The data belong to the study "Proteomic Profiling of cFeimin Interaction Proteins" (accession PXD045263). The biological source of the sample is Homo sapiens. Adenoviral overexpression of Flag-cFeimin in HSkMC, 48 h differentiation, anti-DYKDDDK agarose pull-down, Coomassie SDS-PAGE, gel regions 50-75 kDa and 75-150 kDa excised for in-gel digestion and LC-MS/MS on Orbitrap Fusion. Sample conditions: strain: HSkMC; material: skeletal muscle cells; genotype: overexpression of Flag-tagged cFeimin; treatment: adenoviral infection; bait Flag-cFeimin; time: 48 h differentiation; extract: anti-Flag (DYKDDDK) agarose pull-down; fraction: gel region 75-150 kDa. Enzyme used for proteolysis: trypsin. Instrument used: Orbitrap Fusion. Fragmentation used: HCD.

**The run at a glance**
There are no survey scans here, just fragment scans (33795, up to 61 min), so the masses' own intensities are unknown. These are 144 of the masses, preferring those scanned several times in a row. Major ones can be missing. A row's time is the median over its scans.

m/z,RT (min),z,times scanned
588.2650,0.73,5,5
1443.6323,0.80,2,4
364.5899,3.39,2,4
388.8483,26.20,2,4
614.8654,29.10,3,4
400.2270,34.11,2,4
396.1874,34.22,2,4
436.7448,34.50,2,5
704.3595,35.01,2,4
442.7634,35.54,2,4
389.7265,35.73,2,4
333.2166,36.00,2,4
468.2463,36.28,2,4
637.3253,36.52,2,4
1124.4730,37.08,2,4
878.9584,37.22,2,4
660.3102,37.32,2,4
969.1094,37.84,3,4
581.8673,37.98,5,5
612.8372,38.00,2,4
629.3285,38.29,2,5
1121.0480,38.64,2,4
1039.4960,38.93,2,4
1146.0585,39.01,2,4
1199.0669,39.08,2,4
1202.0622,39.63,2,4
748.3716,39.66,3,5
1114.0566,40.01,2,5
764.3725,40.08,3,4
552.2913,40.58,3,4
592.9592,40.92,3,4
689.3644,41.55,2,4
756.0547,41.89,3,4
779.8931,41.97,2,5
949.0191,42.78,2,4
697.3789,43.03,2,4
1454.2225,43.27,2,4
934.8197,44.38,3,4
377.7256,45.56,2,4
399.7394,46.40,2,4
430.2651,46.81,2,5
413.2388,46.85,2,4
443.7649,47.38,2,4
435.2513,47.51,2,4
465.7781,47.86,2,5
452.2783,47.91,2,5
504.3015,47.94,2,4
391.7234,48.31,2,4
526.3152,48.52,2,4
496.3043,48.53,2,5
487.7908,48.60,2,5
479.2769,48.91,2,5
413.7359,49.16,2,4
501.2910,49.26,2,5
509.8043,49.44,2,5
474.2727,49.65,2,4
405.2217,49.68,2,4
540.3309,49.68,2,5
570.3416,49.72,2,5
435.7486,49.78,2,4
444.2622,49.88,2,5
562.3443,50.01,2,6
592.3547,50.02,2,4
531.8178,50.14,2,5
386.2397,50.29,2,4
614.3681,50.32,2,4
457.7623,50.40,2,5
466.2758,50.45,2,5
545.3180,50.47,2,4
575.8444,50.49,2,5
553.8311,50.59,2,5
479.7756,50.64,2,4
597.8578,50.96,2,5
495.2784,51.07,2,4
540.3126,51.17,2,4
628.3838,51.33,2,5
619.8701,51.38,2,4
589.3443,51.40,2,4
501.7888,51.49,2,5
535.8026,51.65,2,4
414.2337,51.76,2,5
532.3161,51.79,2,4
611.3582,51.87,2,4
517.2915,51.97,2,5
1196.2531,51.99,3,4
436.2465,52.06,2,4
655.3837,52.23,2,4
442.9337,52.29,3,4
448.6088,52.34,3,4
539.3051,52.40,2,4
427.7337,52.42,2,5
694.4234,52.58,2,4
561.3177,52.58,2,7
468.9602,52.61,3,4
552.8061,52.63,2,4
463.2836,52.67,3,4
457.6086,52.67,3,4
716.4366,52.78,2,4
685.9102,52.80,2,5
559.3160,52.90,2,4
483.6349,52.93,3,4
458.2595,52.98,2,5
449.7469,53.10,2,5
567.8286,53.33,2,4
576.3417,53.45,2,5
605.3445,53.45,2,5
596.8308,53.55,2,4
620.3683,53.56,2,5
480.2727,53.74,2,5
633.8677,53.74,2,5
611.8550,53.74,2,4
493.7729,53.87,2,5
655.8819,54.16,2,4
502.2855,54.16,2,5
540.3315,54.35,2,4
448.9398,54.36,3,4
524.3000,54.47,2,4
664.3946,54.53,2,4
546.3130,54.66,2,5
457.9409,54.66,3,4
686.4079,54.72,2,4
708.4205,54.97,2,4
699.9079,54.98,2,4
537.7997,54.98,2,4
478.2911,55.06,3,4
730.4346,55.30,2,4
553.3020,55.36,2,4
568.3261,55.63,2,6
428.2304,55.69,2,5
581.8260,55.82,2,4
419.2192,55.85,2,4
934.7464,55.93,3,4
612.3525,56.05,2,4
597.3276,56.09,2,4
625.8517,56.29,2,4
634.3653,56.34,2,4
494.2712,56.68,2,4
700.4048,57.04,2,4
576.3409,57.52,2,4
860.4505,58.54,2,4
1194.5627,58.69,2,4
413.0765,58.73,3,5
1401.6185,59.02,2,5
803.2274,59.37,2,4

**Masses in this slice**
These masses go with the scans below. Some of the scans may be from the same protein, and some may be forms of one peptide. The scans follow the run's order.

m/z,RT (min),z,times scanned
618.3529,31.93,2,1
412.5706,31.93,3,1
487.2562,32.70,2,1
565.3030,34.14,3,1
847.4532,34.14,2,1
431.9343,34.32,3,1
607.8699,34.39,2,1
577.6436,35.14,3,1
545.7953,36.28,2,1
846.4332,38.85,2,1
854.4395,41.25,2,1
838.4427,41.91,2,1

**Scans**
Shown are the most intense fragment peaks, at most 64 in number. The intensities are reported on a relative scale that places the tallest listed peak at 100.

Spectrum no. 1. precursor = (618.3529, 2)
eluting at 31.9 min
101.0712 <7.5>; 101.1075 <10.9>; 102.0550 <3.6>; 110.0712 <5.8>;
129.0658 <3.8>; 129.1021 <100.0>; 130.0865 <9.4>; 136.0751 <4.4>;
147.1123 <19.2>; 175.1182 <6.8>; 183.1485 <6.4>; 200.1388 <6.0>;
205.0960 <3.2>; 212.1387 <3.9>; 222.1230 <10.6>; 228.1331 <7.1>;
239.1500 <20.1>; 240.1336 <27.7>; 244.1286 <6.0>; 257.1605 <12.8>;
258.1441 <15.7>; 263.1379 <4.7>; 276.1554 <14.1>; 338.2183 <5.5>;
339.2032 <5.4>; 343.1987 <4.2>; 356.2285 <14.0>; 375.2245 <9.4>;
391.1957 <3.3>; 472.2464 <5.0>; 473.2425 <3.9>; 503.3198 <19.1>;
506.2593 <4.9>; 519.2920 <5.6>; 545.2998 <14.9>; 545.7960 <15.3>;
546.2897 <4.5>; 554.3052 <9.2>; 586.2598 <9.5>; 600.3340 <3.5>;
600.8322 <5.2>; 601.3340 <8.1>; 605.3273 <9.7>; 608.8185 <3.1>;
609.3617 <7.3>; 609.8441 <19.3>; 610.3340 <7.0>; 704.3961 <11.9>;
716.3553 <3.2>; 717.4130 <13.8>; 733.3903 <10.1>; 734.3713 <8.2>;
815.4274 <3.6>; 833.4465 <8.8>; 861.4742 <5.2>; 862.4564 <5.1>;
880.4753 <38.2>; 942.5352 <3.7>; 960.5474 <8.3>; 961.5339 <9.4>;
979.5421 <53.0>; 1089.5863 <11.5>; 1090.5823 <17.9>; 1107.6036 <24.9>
Matches: {"KQVYVDKVEK": "99%"}
Ion assignments: [(129.1021, "y(1)-H2O"), (979.5421, "y(8)"), (880.4753, "y(7)"), (240.1336, "b(2)-NH3"), (1107.6036, "y(9)"), (239.1500, "b(2)-H2O"), (609.8441, "p-NH3++"), (147.1123, "y(1)"), (503.3198, "y(4)"), (1090.5823, "y(9)-NH3"), (258.1441, "y(2)-H2O"), (545.7960, "y(9)-NH3++"), (545.2998, "b(9)++"), (276.1554, "y(2)"), (356.2285, "b(3)"), (717.4130, "y(6)"), (257.1605, "b(2)"), (1089.5863, "b(9)"), (101.1075, "a(1)"), (733.3903, "b(6)"), (961.5339, "y(8)-H2O"), (375.2245, "y(3)"), (130.0865, "y(1)-NH3"), (554.3052, "y(9)++"), (960.5474, "b(8)"), (601.3340, "b(5)-NH3"), (101.0712, "imm Q"), (228.1331, "int. QV"), (244.1286, "int. DK"), (200.1388, "int. QV-CO"), (519.2920, "b(4)"), (338.2183, "b(3)-H2O"), (339.2032, "b(3)-NH3"), (861.4742, "b(7)"), (862.4564, "y(7)-H2O"), (506.2593, "int. YVDK"), (263.1379, "int. VY"), (136.0751, "imm Y"), (343.1987, "int. VDK"), (942.5352, "b(8)-H2O"), (102.0550, "imm E"), (600.3340, "y(5)-H2O"), (391.1957, "int. QVY"), (716.3553, "b(6)-NH3")]

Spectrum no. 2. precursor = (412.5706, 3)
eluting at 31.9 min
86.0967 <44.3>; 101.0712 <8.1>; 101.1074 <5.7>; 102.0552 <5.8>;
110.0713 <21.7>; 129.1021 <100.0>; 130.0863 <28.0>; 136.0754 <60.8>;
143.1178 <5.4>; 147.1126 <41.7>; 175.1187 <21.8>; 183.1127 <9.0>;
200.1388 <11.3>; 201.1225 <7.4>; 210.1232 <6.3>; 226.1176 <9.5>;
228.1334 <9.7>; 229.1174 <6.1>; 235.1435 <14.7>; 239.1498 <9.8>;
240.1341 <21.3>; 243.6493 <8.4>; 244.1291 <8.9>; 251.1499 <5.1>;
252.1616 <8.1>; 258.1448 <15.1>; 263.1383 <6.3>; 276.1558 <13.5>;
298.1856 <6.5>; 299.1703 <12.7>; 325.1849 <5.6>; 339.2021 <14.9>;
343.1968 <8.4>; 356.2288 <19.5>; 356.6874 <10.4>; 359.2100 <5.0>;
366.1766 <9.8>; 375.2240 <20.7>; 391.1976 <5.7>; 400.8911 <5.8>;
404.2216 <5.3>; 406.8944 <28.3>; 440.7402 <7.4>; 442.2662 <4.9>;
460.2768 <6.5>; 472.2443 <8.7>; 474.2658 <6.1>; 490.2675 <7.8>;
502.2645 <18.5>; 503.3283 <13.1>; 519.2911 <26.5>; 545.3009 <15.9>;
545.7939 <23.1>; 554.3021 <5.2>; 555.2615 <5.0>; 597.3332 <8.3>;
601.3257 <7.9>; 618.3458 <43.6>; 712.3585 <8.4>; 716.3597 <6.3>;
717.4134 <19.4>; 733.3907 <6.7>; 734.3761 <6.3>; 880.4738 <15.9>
Same neutral mass as scan 1, at another charge and at about the same time. The peaks in common include scan 1's b(6), b(9)++, y(1), y(2), y(3), y(6), y(7) and y(9)++.
Matches: {"KQVYVDKVEK": "99%"}
Ion assignments: [(129.1021, "y(1)-H2O"), (136.0754, "imm Y"), (618.3458, "y(5)"), (147.1126, "y(1)"), (406.8944, "p-NH3+++"), (130.0863, "y(1)-NH3"), (519.2911, "b(4)"), (545.7939, "y(9)-NH3++"), (240.1341, "b(2)-NH3"), (375.2240, "y(3)"), (356.2288, "b(3)"), (717.4134, "y(6)"), (502.2645, "b(4)-NH3"), (880.4738, "y(7)"), (545.3009, "b(9)++"), (258.1448, "y(2)-H2O"), (339.2021, "b(3)-NH3"), (235.1435, "int. VY-CO"), (276.1558, "y(2)"), (200.1388, "int. QV-CO"), (239.1498, "b(2)-H2O"), (228.1334, "int. QV"), (244.1291, "int. DK"), (343.1968, "int. VDK"), (243.6493, "y(4)-NH3++"), (252.1616, "y(4)++"), (101.0712, "imm Q"), (601.3257, "b(5)-NH3"), (490.2675, "int. QVYV"), (440.7402, "y(7)++"), (201.1225, "int. VE-CO"), (733.3907, "b(6)"), (716.3597, "b(6)-NH3"), (263.1383, "int. VY"), (229.1174, "int. VE"), (102.0552, "imm E"), (391.1976, "int. QVY"), (101.1074, "a(1)"), (554.3021, "y(9)++"), (359.2100, "y(6)++"), (442.2662, "int. VDKV")]

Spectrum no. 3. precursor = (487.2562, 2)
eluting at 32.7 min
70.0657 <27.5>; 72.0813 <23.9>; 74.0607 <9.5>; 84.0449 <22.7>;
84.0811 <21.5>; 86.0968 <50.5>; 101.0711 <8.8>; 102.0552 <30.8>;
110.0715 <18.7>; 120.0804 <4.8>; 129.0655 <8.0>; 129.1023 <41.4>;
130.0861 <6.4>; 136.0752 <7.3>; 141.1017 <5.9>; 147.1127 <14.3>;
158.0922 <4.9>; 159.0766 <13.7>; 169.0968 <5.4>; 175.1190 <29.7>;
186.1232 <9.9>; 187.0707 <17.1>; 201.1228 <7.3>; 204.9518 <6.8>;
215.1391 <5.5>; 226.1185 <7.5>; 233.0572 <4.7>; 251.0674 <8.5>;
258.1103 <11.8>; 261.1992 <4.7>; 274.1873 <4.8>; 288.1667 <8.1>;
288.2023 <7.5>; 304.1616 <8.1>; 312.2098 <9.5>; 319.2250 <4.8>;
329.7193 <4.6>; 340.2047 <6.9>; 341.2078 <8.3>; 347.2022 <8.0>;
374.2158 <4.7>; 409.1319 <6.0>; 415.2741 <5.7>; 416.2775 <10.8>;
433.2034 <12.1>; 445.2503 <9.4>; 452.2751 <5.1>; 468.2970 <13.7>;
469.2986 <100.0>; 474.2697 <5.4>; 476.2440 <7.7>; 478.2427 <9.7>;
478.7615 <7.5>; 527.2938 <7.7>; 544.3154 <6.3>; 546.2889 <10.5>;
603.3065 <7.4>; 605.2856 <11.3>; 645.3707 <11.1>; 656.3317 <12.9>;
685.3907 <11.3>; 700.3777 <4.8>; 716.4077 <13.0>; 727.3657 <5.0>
Matches: {"DAAATVAAQR": "99%"}
Ion assignments: [(175.1190, "y(1)"), (72.0813, "imm V"), (84.0449, "imm Q-NH3"), (187.0707, "b(2)"), (159.0766, "a(2)"), (716.4077, "y(7)"), (258.1103, "b(3)"), (645.3707, "y(6)"), (478.2427, "p-H2O++"), (74.0607, "imm T"), (445.2503, "y(4)"), (101.0711, "imm Q"), (527.2938, "y(5)-NH3"), (544.3154, "y(5)"), (158.0922, "y(1)-NH3"), (374.2158, "y(3)")]

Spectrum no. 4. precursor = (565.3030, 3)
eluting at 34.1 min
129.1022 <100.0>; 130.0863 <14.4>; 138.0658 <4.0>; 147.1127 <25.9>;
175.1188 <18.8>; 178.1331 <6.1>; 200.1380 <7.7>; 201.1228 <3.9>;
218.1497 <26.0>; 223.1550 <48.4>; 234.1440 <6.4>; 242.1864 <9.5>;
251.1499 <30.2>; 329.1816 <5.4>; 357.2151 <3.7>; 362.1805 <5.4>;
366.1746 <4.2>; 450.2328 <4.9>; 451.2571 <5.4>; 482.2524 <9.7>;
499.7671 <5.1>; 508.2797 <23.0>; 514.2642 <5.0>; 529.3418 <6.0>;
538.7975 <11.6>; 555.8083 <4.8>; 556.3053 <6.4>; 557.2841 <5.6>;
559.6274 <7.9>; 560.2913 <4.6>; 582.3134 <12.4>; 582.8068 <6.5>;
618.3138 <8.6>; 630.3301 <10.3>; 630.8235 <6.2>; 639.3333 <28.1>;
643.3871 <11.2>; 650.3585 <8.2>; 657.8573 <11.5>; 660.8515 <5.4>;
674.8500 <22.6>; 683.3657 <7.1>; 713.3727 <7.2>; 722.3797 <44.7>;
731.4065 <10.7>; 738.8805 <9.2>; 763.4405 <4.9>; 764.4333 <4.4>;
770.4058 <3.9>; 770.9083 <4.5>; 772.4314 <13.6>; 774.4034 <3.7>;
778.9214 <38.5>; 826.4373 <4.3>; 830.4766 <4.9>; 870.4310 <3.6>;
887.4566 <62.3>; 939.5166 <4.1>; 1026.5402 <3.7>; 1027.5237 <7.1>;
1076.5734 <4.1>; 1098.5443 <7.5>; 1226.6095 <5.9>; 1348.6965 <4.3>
Matches: {"HIEIRDQALSNAQAK": "99%"}
Ion assignments: [(129.1022, "y(1)-H2O"), (223.1550, "a(2)"), (722.3797, "y(13)++"), (778.9214, "y(14)++"), (251.1499, "b(2)"), (639.3333, "b(11)++"), (218.1497, "y(2)"), (147.1127, "y(1)"), (674.8500, "b(12)++"), (130.0863, "y(1)-NH3"), (582.3134, "b(10)++"), (538.7975, "b(9)++"), (657.8573, "y(12)++"), (731.4065, "y(7)"), (630.3301, "b(11)-H2O++"), (482.2524, "b(8)++"), (738.8805, "b(13)++"), (618.3138, "y(6)"), (559.6274, "p-NH3+++"), (200.1380, "y(2)-H2O"), (713.3727, "y(13)-H2O++"), (1027.5237, "y(10)-H2O"), (630.8235, "b(11)-NH3++"), (329.1816, "y(3)-NH3"), (362.1805, "b(3)-H2O"), (514.2642, "y(5)-NH3"), (770.9083, "y(14)-NH3++ isotope"), (1348.6965, "b(12)"), (1076.5734, "b(9)"), (770.4058, "y(14)-NH3++"), (201.1228, "y(2)-NH3"), (774.4034, "b(14)++")]
Probable co-eluting peptide: LKDENGALIR (2+, m/z 564.82): y(1) 175.1188, b(2) 242.1864, b(3) 357.2151, y(5) 529.3418, y(6) 643.3871, y(7) 772.4314, y(8) 887.4566

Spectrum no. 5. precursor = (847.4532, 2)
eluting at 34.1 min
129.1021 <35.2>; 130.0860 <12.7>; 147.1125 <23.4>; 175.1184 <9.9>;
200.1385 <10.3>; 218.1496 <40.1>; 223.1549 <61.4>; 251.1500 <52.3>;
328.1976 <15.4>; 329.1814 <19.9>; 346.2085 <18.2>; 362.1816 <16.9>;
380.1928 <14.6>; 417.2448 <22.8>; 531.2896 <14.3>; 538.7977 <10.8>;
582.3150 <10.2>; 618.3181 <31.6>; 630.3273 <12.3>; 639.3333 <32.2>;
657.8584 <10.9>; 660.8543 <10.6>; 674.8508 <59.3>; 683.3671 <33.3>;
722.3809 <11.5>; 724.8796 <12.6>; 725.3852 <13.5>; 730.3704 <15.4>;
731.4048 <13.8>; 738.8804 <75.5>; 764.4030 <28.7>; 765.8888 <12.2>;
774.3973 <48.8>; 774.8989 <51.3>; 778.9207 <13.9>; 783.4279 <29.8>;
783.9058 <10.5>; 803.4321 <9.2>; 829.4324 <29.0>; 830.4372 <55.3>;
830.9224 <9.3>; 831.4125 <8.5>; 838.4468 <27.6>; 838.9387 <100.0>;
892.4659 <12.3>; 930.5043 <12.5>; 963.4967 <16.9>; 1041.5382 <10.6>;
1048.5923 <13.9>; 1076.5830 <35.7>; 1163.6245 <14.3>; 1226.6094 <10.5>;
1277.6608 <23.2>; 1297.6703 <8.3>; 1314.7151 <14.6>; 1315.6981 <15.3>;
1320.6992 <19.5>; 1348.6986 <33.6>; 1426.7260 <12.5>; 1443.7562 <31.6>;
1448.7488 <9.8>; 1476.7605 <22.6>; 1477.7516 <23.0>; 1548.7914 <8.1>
Same neutral mass as scan 4, in a different charge state and at about the same time. The peaks in common include that scan's b(14)++, y(1), y(2), y(6), y(7), y(12)++, y(13)++ and y(14)++.
Matches: {"HIEIRDQALSNAQAK": "99%"}
Ion assignments: [(838.9387, "p-NH3++"), (738.8804, "b(13)++"), (223.1549, "a(2)"), (674.8508, "b(12)++"), (251.1500, "b(2)"), (774.8989, "b(14)++ isotope"), (774.3973, "b(14)++"), (218.1496, "y(2)"), (1076.5830, "b(9)"), (129.1021, "y(1)-H2O"), (1348.6986, "b(12)"), (639.3333, "b(11)++"), (618.3181, "y(6)"), (1443.7562, "y(13)"), (764.4030, "b(6)"), (838.4468, "p-H2O++"), (147.1125, "y(1)"), (1277.6608, "b(11)"), (1477.7516, "b(13) isotope"), (417.2448, "y(4)"), (1476.7605, "b(13)"), (329.1814, "y(3)-NH3"), (1320.6992, "a(12)"), (346.2085, "y(3)"), (362.1816, "b(3)-H2O"), (963.4967, "b(8)"), (730.3704, "b(13)-NH3++"), (328.1976, "y(3)-H2O"), (1314.7151, "y(12)"), (380.1928, "b(3)"), (1163.6245, "b(10)"), (531.2896, "y(5)"), (778.9207, "y(14)++"), (1048.5923, "a(9)"), (731.4048, "y(7)"), (130.0860, "y(1)-NH3"), (1426.7260, "y(13)-NH3"), (930.5043, "y(9)"), (630.3273, "b(11)-H2O++"), (892.4659, "b(7)"), (765.8888, "b(14)-NH3++"), (722.3809, "y(13)++"), (657.8584, "y(12)++"), (538.7977, "b(9)++"), (200.1385, "y(2)-H2O"), (582.3150, "b(10)++")]

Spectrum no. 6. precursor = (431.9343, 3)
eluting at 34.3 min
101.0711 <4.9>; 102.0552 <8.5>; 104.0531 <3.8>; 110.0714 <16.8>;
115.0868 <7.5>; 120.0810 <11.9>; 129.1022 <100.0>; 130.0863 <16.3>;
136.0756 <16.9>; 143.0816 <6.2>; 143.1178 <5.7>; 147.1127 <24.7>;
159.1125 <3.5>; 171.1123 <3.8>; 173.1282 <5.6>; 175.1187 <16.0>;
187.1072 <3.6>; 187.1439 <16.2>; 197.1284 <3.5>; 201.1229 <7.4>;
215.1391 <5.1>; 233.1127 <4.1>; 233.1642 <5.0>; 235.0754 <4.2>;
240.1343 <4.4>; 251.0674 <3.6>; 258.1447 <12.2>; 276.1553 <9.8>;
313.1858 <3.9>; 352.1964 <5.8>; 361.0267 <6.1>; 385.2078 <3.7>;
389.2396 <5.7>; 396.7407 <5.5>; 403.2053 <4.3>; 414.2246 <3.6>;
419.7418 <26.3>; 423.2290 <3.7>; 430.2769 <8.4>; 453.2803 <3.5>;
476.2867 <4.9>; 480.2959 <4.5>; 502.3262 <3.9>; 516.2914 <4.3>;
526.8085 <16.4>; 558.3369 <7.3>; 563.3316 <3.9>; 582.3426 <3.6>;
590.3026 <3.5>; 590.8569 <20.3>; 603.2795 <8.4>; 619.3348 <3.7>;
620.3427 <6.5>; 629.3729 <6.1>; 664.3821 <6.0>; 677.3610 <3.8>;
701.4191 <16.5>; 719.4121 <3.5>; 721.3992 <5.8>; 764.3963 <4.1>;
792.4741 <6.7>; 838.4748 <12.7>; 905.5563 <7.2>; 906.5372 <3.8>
Matches: {"IKTLHAQIIEK": "99%"}
Ion assignments: [(129.1022, "y(1)-H2O"), (419.7418, "y(7)++"), (147.1127, "y(1)"), (590.8569, "y(10)++"), (110.0714, "imm H"), (701.4191, "y(6)"), (526.8085, "y(9)++"), (130.0863, "y(1)-NH3"), (838.4748, "y(7)"), (258.1447, "y(2)-H2O"), (276.1553, "y(2)"), (102.0552, "imm E"), (905.5563, "b(8)"), (792.4741, "b(7)"), (352.1964, "int. TLH"), (389.2396, "y(3)"), (396.7407, "b(7)++"), (101.0711, "imm Q"), (476.2867, "y(8)++"), (480.2959, "int. KTLH"), (502.3262, "y(4)"), (313.1858, "int. AQI"), (582.3426, "y(10)-NH3++"), (453.2803, "b(8)++")]

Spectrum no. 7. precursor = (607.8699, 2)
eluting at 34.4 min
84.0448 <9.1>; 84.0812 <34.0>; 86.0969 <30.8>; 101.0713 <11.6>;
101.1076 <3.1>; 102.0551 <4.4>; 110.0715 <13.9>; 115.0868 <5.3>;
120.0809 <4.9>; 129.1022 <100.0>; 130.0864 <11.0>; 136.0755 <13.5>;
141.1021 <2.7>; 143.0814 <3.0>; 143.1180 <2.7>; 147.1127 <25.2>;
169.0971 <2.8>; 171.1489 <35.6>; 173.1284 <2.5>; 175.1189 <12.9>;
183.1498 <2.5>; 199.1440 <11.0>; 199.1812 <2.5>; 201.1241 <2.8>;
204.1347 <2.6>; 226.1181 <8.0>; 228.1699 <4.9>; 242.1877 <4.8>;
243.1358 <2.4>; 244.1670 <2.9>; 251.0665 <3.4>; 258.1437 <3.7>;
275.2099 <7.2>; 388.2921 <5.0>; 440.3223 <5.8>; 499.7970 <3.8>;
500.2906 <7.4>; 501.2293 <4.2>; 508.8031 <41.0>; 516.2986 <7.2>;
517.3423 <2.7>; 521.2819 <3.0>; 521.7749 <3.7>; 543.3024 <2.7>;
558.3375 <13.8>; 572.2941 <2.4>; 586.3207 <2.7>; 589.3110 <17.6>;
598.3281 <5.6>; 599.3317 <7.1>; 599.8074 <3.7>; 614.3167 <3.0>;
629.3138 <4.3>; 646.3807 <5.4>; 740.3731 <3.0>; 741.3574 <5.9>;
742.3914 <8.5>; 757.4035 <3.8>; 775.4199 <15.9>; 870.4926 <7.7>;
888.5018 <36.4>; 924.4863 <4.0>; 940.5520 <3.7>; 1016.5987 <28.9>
Matches: {"VVKLEEELKK": "99%"}
Ion assignments: [(129.1022, "y(1)-H2O"), (508.8031, "y(8)++"), (888.5018, "y(7)"), (171.1489, "a(2)"), (84.0812, "imm K-NH3"), (86.0969, "imm L/I"), (1016.5987, "y(8)"), (147.1127, "y(1)"), (775.4199, "y(6)"), (558.3375, "y(9)++"), (199.1440, "b(2)"), (130.0864, "y(1)-NH3"), (84.0448, "imm E-H2O"), (870.4926, "y(7)-H2O"), (500.2906, "y(8)-NH3++"), (275.2099, "y(2)"), (440.3223, "b(4)"), (646.3807, "y(5)"), (388.2921, "y(3)"), (228.1699, "int. VK"), (242.1877, "int. KL"), (102.0551, "imm E"), (757.4035, "y(6)-H2O"), (499.7970, "y(8)-H2O++"), (101.1076, "imm K"), (243.1358, "int. LE")]

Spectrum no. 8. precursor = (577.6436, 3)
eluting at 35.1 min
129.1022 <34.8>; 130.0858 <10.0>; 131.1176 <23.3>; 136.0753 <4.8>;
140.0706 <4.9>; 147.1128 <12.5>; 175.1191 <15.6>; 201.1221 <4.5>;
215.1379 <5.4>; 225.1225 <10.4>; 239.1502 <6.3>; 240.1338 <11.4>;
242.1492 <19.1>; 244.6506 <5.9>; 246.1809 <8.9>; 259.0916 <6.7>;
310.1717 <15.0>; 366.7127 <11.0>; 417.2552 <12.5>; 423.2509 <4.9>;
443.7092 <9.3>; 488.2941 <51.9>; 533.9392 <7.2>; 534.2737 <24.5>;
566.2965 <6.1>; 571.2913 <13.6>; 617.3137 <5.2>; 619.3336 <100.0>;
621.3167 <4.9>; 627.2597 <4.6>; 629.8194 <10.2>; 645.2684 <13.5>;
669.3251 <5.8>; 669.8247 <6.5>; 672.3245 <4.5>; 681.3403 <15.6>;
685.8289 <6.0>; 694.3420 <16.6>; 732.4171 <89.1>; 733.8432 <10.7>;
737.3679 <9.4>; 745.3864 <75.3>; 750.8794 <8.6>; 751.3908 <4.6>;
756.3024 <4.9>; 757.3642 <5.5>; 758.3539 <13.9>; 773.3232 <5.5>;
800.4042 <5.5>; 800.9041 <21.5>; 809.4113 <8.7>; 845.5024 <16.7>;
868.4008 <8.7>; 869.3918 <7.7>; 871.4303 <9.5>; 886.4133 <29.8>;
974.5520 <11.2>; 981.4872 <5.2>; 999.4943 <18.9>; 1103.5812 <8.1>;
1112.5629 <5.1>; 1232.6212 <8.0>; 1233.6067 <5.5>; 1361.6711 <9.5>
Matches: {"IQKEEEEILMANKR": "99%"}
Ion assignments: [(619.3336, "y(5)"), (732.4171, "y(6)"), (745.3864, "y(12)++"), (488.2941, "y(4)"), (886.4133, "b(7)"), (800.9041, "y(13)-NH3++"), (242.1492, "b(2)"), (999.4943, "b(8)"), (845.5024, "y(7)"), (175.1191, "y(1)"), (681.3403, "y(11)++"), (310.1717, "y(5)++"), (417.2552, "y(3)"), (974.5520, "y(8)"), (366.7127, "y(6)++"), (225.1225, "b(2)-NH3"), (1361.6711, "y(11)"), (443.7092, "b(7)++"), (809.4113, "y(13)++"), (868.4008, "b(7)-H2O"), (1103.5812, "y(9)"), (1232.6212, "y(10)"), (869.3918, "b(7)-NH3"), (259.0916, "int. EE"), (244.6506, "y(4)++"), (757.3642, "b(6)"), (800.4042, "y(13)-H2O++"), (981.4872, "b(8)-H2O"), (423.2509, "y(7)++"), (672.3245, "y(11)-H2O++")]

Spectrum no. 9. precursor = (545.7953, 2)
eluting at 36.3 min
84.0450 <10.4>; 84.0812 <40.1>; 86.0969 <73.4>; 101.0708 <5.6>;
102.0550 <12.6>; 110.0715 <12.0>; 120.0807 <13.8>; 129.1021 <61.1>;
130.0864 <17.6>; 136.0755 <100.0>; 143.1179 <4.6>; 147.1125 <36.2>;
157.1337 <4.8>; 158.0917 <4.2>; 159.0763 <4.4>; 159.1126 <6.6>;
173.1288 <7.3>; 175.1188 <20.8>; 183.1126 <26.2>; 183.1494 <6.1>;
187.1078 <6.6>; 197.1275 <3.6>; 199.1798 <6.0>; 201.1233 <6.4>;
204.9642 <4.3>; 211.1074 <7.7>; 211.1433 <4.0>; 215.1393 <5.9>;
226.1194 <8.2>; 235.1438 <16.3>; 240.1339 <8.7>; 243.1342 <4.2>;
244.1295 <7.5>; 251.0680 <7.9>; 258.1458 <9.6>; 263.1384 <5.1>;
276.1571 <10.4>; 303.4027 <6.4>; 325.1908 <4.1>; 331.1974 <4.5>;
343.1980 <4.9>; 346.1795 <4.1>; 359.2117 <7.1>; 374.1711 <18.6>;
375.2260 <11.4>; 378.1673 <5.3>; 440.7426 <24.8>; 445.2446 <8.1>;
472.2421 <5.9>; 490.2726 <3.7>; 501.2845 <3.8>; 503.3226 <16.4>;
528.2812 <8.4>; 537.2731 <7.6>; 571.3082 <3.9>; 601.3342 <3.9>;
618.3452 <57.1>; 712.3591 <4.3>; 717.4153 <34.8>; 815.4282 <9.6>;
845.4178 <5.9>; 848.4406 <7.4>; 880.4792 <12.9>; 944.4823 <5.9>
Compared with scan 2, this peptide measures about 145.11 Da lighter. Recurring here: scan 2's y(1), y(2), y(3), y(5), y(6), y(6)++, y(7) and y(7)++. Moved by the same mass: that scan's b(4) to 374.1711 (b(3) here).
Matches: {"[-17.0265]-QVYVDKVEK": "99%"}
Ion assignments: [(136.0755, "imm Y"), (129.1021, "y(1)-H2O"), (618.3452, "y(5)"), (84.0812, "imm K-NH3"), (147.1125, "y(1)"), (717.4153, "y(6)"), (183.1126, "a(2)"), (440.7426, "y(7)++"), (374.1711, "b(3)"), (130.0864, "y(1)-NH3"), (503.3226, "y(4)"), (235.1438, "int. VY-CO"), (880.4792, "y(7)"), (102.0550, "imm E"), (375.2260, "y(3)"), (276.1571, "y(2)"), (84.0450, "a(1)"), (258.1458, "y(2)-H2O"), (815.4282, "b(7)"), (211.1074, "b(2)"), (537.2731, "p-NH3++"), (244.1295, "int. DK"), (359.2117, "y(6)++"), (472.2421, "int. DKVE"), (944.4823, "b(8)"), (101.0708, "imm Q"), (378.1673, "int. YVD"), (263.1384, "int. VY"), (343.1980, "int. VDK"), (346.1795, "a(3)"), (490.2726, "y(8)++")]

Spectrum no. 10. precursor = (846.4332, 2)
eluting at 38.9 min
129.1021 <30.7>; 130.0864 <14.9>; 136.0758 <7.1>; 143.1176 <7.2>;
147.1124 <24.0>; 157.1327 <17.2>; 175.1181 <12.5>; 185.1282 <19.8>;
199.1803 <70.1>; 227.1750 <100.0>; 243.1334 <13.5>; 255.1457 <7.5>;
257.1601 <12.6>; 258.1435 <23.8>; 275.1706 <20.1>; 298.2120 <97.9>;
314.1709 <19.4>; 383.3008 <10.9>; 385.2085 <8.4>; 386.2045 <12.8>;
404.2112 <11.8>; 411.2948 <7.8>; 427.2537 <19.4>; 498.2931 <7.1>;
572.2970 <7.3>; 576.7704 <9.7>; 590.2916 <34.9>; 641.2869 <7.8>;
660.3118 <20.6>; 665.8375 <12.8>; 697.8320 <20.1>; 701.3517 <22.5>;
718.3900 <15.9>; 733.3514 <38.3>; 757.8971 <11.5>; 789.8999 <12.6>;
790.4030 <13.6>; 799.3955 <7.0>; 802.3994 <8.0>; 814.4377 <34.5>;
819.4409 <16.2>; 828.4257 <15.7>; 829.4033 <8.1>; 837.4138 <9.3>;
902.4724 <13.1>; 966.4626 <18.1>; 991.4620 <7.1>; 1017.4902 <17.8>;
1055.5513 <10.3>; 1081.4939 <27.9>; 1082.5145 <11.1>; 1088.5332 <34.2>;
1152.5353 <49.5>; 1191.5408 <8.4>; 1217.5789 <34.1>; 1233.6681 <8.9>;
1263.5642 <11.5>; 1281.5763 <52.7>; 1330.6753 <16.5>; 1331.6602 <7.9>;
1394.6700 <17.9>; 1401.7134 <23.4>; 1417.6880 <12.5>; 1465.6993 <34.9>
Matches: {"ILALEADM[+15.9949]TKWEQK": "99%"}
Ion assignments: [(227.1750, "b(2)"), (298.2120, "b(3)"), (199.1803, "a(2)"), (1281.5763, "y(10)"), (1152.5353, "y(9)"), (733.3514, "y(12)++"), (590.2916, "y(4)"), (1465.6993, "y(12)"), (814.4377, "p-CH4SO++"), (1088.5332, "y(9)-CH4SO"), (1217.5789, "y(10)-CH4SO"), (129.1021, "y(1)-H2O"), (1081.4939, "y(8)"), (147.1124, "y(1)"), (258.1435, "y(2)-NH3"), (701.3517, "y(5)-NH3"), (697.8320, "y(11)++"), (275.1706, "y(2)"), (185.1282, "int. LA"), (314.1709, "int. ALE"), (427.2537, "int. LALE"), (966.4626, "y(7)"), (1394.6700, "y(11)"), (157.1327, "int. LA-CO"), (819.4409, "y(6)"), (718.3900, "y(5)"), (130.0864, "y(1)-NH3"), (790.4030, "y(13)++ isotope"), (243.1334, "int. LE"), (902.4724, "y(7)-CH4SO"), (386.2045, "y(3)-H2O"), (665.8375, "y(11)-CH4SO++"), (257.1601, "y(2)-H2O"), (789.8999, "y(13)++"), (1417.6880, "b(12)"), (404.2112, "y(3)"), (757.8971, "y(13)-CH4SO++"), (1263.5642, "y(10)-H2O"), (383.3008, "a(4)"), (576.7704, "y(9)++"), (385.2085, "int. ALEA"), (802.3994, "y(6)-NH3"), (411.2948, "b(4)"), (641.2869, "y(10)++")]

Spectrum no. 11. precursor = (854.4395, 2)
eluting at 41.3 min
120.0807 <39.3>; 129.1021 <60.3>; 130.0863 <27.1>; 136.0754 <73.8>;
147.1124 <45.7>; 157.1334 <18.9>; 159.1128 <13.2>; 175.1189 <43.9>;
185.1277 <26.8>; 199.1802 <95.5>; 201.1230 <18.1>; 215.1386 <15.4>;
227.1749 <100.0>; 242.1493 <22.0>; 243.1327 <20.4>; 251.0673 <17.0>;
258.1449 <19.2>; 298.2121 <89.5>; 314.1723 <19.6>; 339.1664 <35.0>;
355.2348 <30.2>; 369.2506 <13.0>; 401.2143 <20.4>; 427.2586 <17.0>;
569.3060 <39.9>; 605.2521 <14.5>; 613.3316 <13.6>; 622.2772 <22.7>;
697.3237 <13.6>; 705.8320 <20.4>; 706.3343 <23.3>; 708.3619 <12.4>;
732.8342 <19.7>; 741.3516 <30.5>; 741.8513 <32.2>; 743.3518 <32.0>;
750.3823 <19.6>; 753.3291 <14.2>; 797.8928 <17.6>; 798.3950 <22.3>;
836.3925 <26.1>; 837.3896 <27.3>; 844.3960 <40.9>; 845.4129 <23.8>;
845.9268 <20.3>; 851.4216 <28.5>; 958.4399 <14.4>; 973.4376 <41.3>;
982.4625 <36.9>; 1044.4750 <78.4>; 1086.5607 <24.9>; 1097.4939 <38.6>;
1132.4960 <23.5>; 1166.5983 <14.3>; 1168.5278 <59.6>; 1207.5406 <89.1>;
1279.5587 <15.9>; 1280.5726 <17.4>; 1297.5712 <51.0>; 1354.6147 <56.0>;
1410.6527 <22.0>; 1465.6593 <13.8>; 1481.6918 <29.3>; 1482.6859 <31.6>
Against scan 10, this peptide measures about 16.01 Da heavier. The peaks in common include that scan's b(2), b(3) and y(1). Shifted by that mass: scan 10's y(7) to 982.4625, y(8) to 1097.4939, y(9) to 1168.5278, y(10) to 1297.5712, y(11) to 1410.6527.
Matches: {"ILALEADMTKW[+31.9898]EQK": "90%"}
Ion assignments: [(227.1749, "b(2)"), (199.1802, "a(2)"), (298.2121, "b(3)"), (129.1021, "y(1)-H2O"), (1168.5278, "y(9)"), (1297.5712, "y(10)"), (147.1124, "y(1)"), (1097.4939, "y(8)"), (982.4625, "y(7)"), (741.8513, "y(12)++ isotope"), (1482.6859, "y(12) isotope"), (741.3516, "y(12)++"), (1481.6918, "y(12)"), (851.4216, "y(6)"), (130.0863, "y(1)-NH3"), (185.1277, "int. LA"), (706.3343, "y(11)++ isotope"), (622.2772, "y(4)"), (798.3950, "y(13)++ isotope"), (1410.6527, "y(11)"), (705.8320, "y(11)++"), (243.1327, "int. LE"), (845.9268, "p-NH3++"), (732.8342, "y(12)-NH3++"), (314.1723, "int. ALE"), (750.3823, "y(5)"), (258.1449, "y(2)-NH3"), (157.1334, "int. LA-CO"), (797.8928, "y(13)++"), (1280.5726, "y(10)-H2O isotope"), (1279.5587, "y(10)-H2O"), (215.1386, "int. LE-CO"), (605.2521, "y(4)-NH3"), (697.3237, "y(11)-NH3++")]

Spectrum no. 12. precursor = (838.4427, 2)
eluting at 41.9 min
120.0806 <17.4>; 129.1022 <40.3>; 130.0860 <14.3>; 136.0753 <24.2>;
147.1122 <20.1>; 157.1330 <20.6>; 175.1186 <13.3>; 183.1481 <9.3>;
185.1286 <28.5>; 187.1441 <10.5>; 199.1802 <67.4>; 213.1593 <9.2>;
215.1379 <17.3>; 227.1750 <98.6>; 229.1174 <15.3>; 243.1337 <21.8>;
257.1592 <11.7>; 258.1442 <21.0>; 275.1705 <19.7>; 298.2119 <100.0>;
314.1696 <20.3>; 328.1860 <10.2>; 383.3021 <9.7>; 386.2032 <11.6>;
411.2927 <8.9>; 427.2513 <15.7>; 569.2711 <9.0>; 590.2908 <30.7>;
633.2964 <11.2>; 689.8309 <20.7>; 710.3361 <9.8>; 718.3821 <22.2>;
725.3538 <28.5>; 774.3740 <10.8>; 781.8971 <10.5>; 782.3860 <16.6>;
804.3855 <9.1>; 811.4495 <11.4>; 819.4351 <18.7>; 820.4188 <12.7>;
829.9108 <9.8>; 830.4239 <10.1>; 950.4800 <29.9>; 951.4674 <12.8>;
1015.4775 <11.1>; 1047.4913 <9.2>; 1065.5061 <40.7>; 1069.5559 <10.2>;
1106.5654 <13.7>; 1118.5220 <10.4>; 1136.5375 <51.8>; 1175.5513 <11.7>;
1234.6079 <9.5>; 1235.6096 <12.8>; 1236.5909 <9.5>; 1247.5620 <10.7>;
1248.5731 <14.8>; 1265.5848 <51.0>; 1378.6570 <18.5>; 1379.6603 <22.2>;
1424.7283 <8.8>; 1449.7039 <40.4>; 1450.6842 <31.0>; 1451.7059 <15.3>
Against scan 10, the neutral mass is about 15.98 Da lighter. Recurring here: scan 10's b(2), b(3), b(4), y(1), y(2), y(4), y(5) and y(6). Moved by the same mass, divided by the ion's charge: that scan's y(7) to 950.4800, y(8) to 1065.5061, y(9) to 1136.5375, y(10) to 1265.5848, y(10)++ to 633.2964.
Matches: {"ILALEADMTKWEQK": "99%"}
Ion assignments: [(298.2119, "b(3)"), (227.1750, "b(2)"), (199.1802, "a(2)"), (1136.5375, "y(9)"), (1265.5848, "y(10)"), (1065.5061, "y(8)"), (1449.7039, "y(12)"), (129.1022, "y(1)-H2O"), (590.2908, "y(4)"), (950.4800, "y(7)"), (185.1286, "int. LA"), (725.3538, "y(12)++"), (718.3821, "y(5)"), (1379.6603, "y(11) isotope"), (243.1337, "int. LE"), (258.1442, "y(2)-NH3"), (689.8309, "y(11)++"), (157.1330, "int. LA-CO"), (314.1696, "int. ALE"), (147.1122, "y(1)"), (275.1705, "y(2)"), (819.4351, "y(6)"), (1378.6570, "y(11)"), (215.1379, "int. LE-CO"), (427.2513, "int. LALE"), (1248.5731, "y(10)-H2O isotope"), (130.0860, "y(1)-NH3"), (257.1592, "y(2)-H2O"), (386.2032, "y(3)-H2O"), (633.2964, "y(10)++"), (1247.5620, "y(10)-H2O"), (781.8971, "y(13)++"), (1118.5220, "y(9)-H2O"), (1069.5559, "b(10)-NH3"), (383.3021, "a(4)"), (1047.4913, "y(8)-H2O"), (411.2927, "b(4)")]

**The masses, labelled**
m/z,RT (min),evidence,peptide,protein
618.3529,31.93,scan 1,KQVYVDKVEK,AMOT
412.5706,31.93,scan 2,KQVYVDKVEK,AMOT
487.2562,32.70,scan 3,DAAATVAAQR,AMOT
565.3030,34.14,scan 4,HIEIRDQALSNAQAK,AMOT
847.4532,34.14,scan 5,HIEIRDQALSNAQAK,AMOT
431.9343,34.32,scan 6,IKTLHAQIIEK,AMOT
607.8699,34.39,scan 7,VVKLEEELKK,AMOT
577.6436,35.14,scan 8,IQKEEEEILMANKR,AMOT
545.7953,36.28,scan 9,[-17.0265]-QVYVDKVEK,AMOT
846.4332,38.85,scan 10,ILALEADM[+15.9949]TKWEQK,AMOT (or a close relative)
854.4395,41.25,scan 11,ILALEADMTKW[+31.9898]EQK,AMOT (or a close relative)
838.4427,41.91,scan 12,ILALEADMTKWEQK,AMOT (or a close relative)

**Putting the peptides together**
- Scans 1, 2, 3, 4, 5, 6, 7, 8, 9, 10, 11 and 12: 8 peptides of Angiomotin (AMOT, Q4VCS5). These scans cover residues 571-605, 671-684, 697-706, 727-740 and 748-758 of its 1084 residues. 1 of the peptides could also come from a close relative.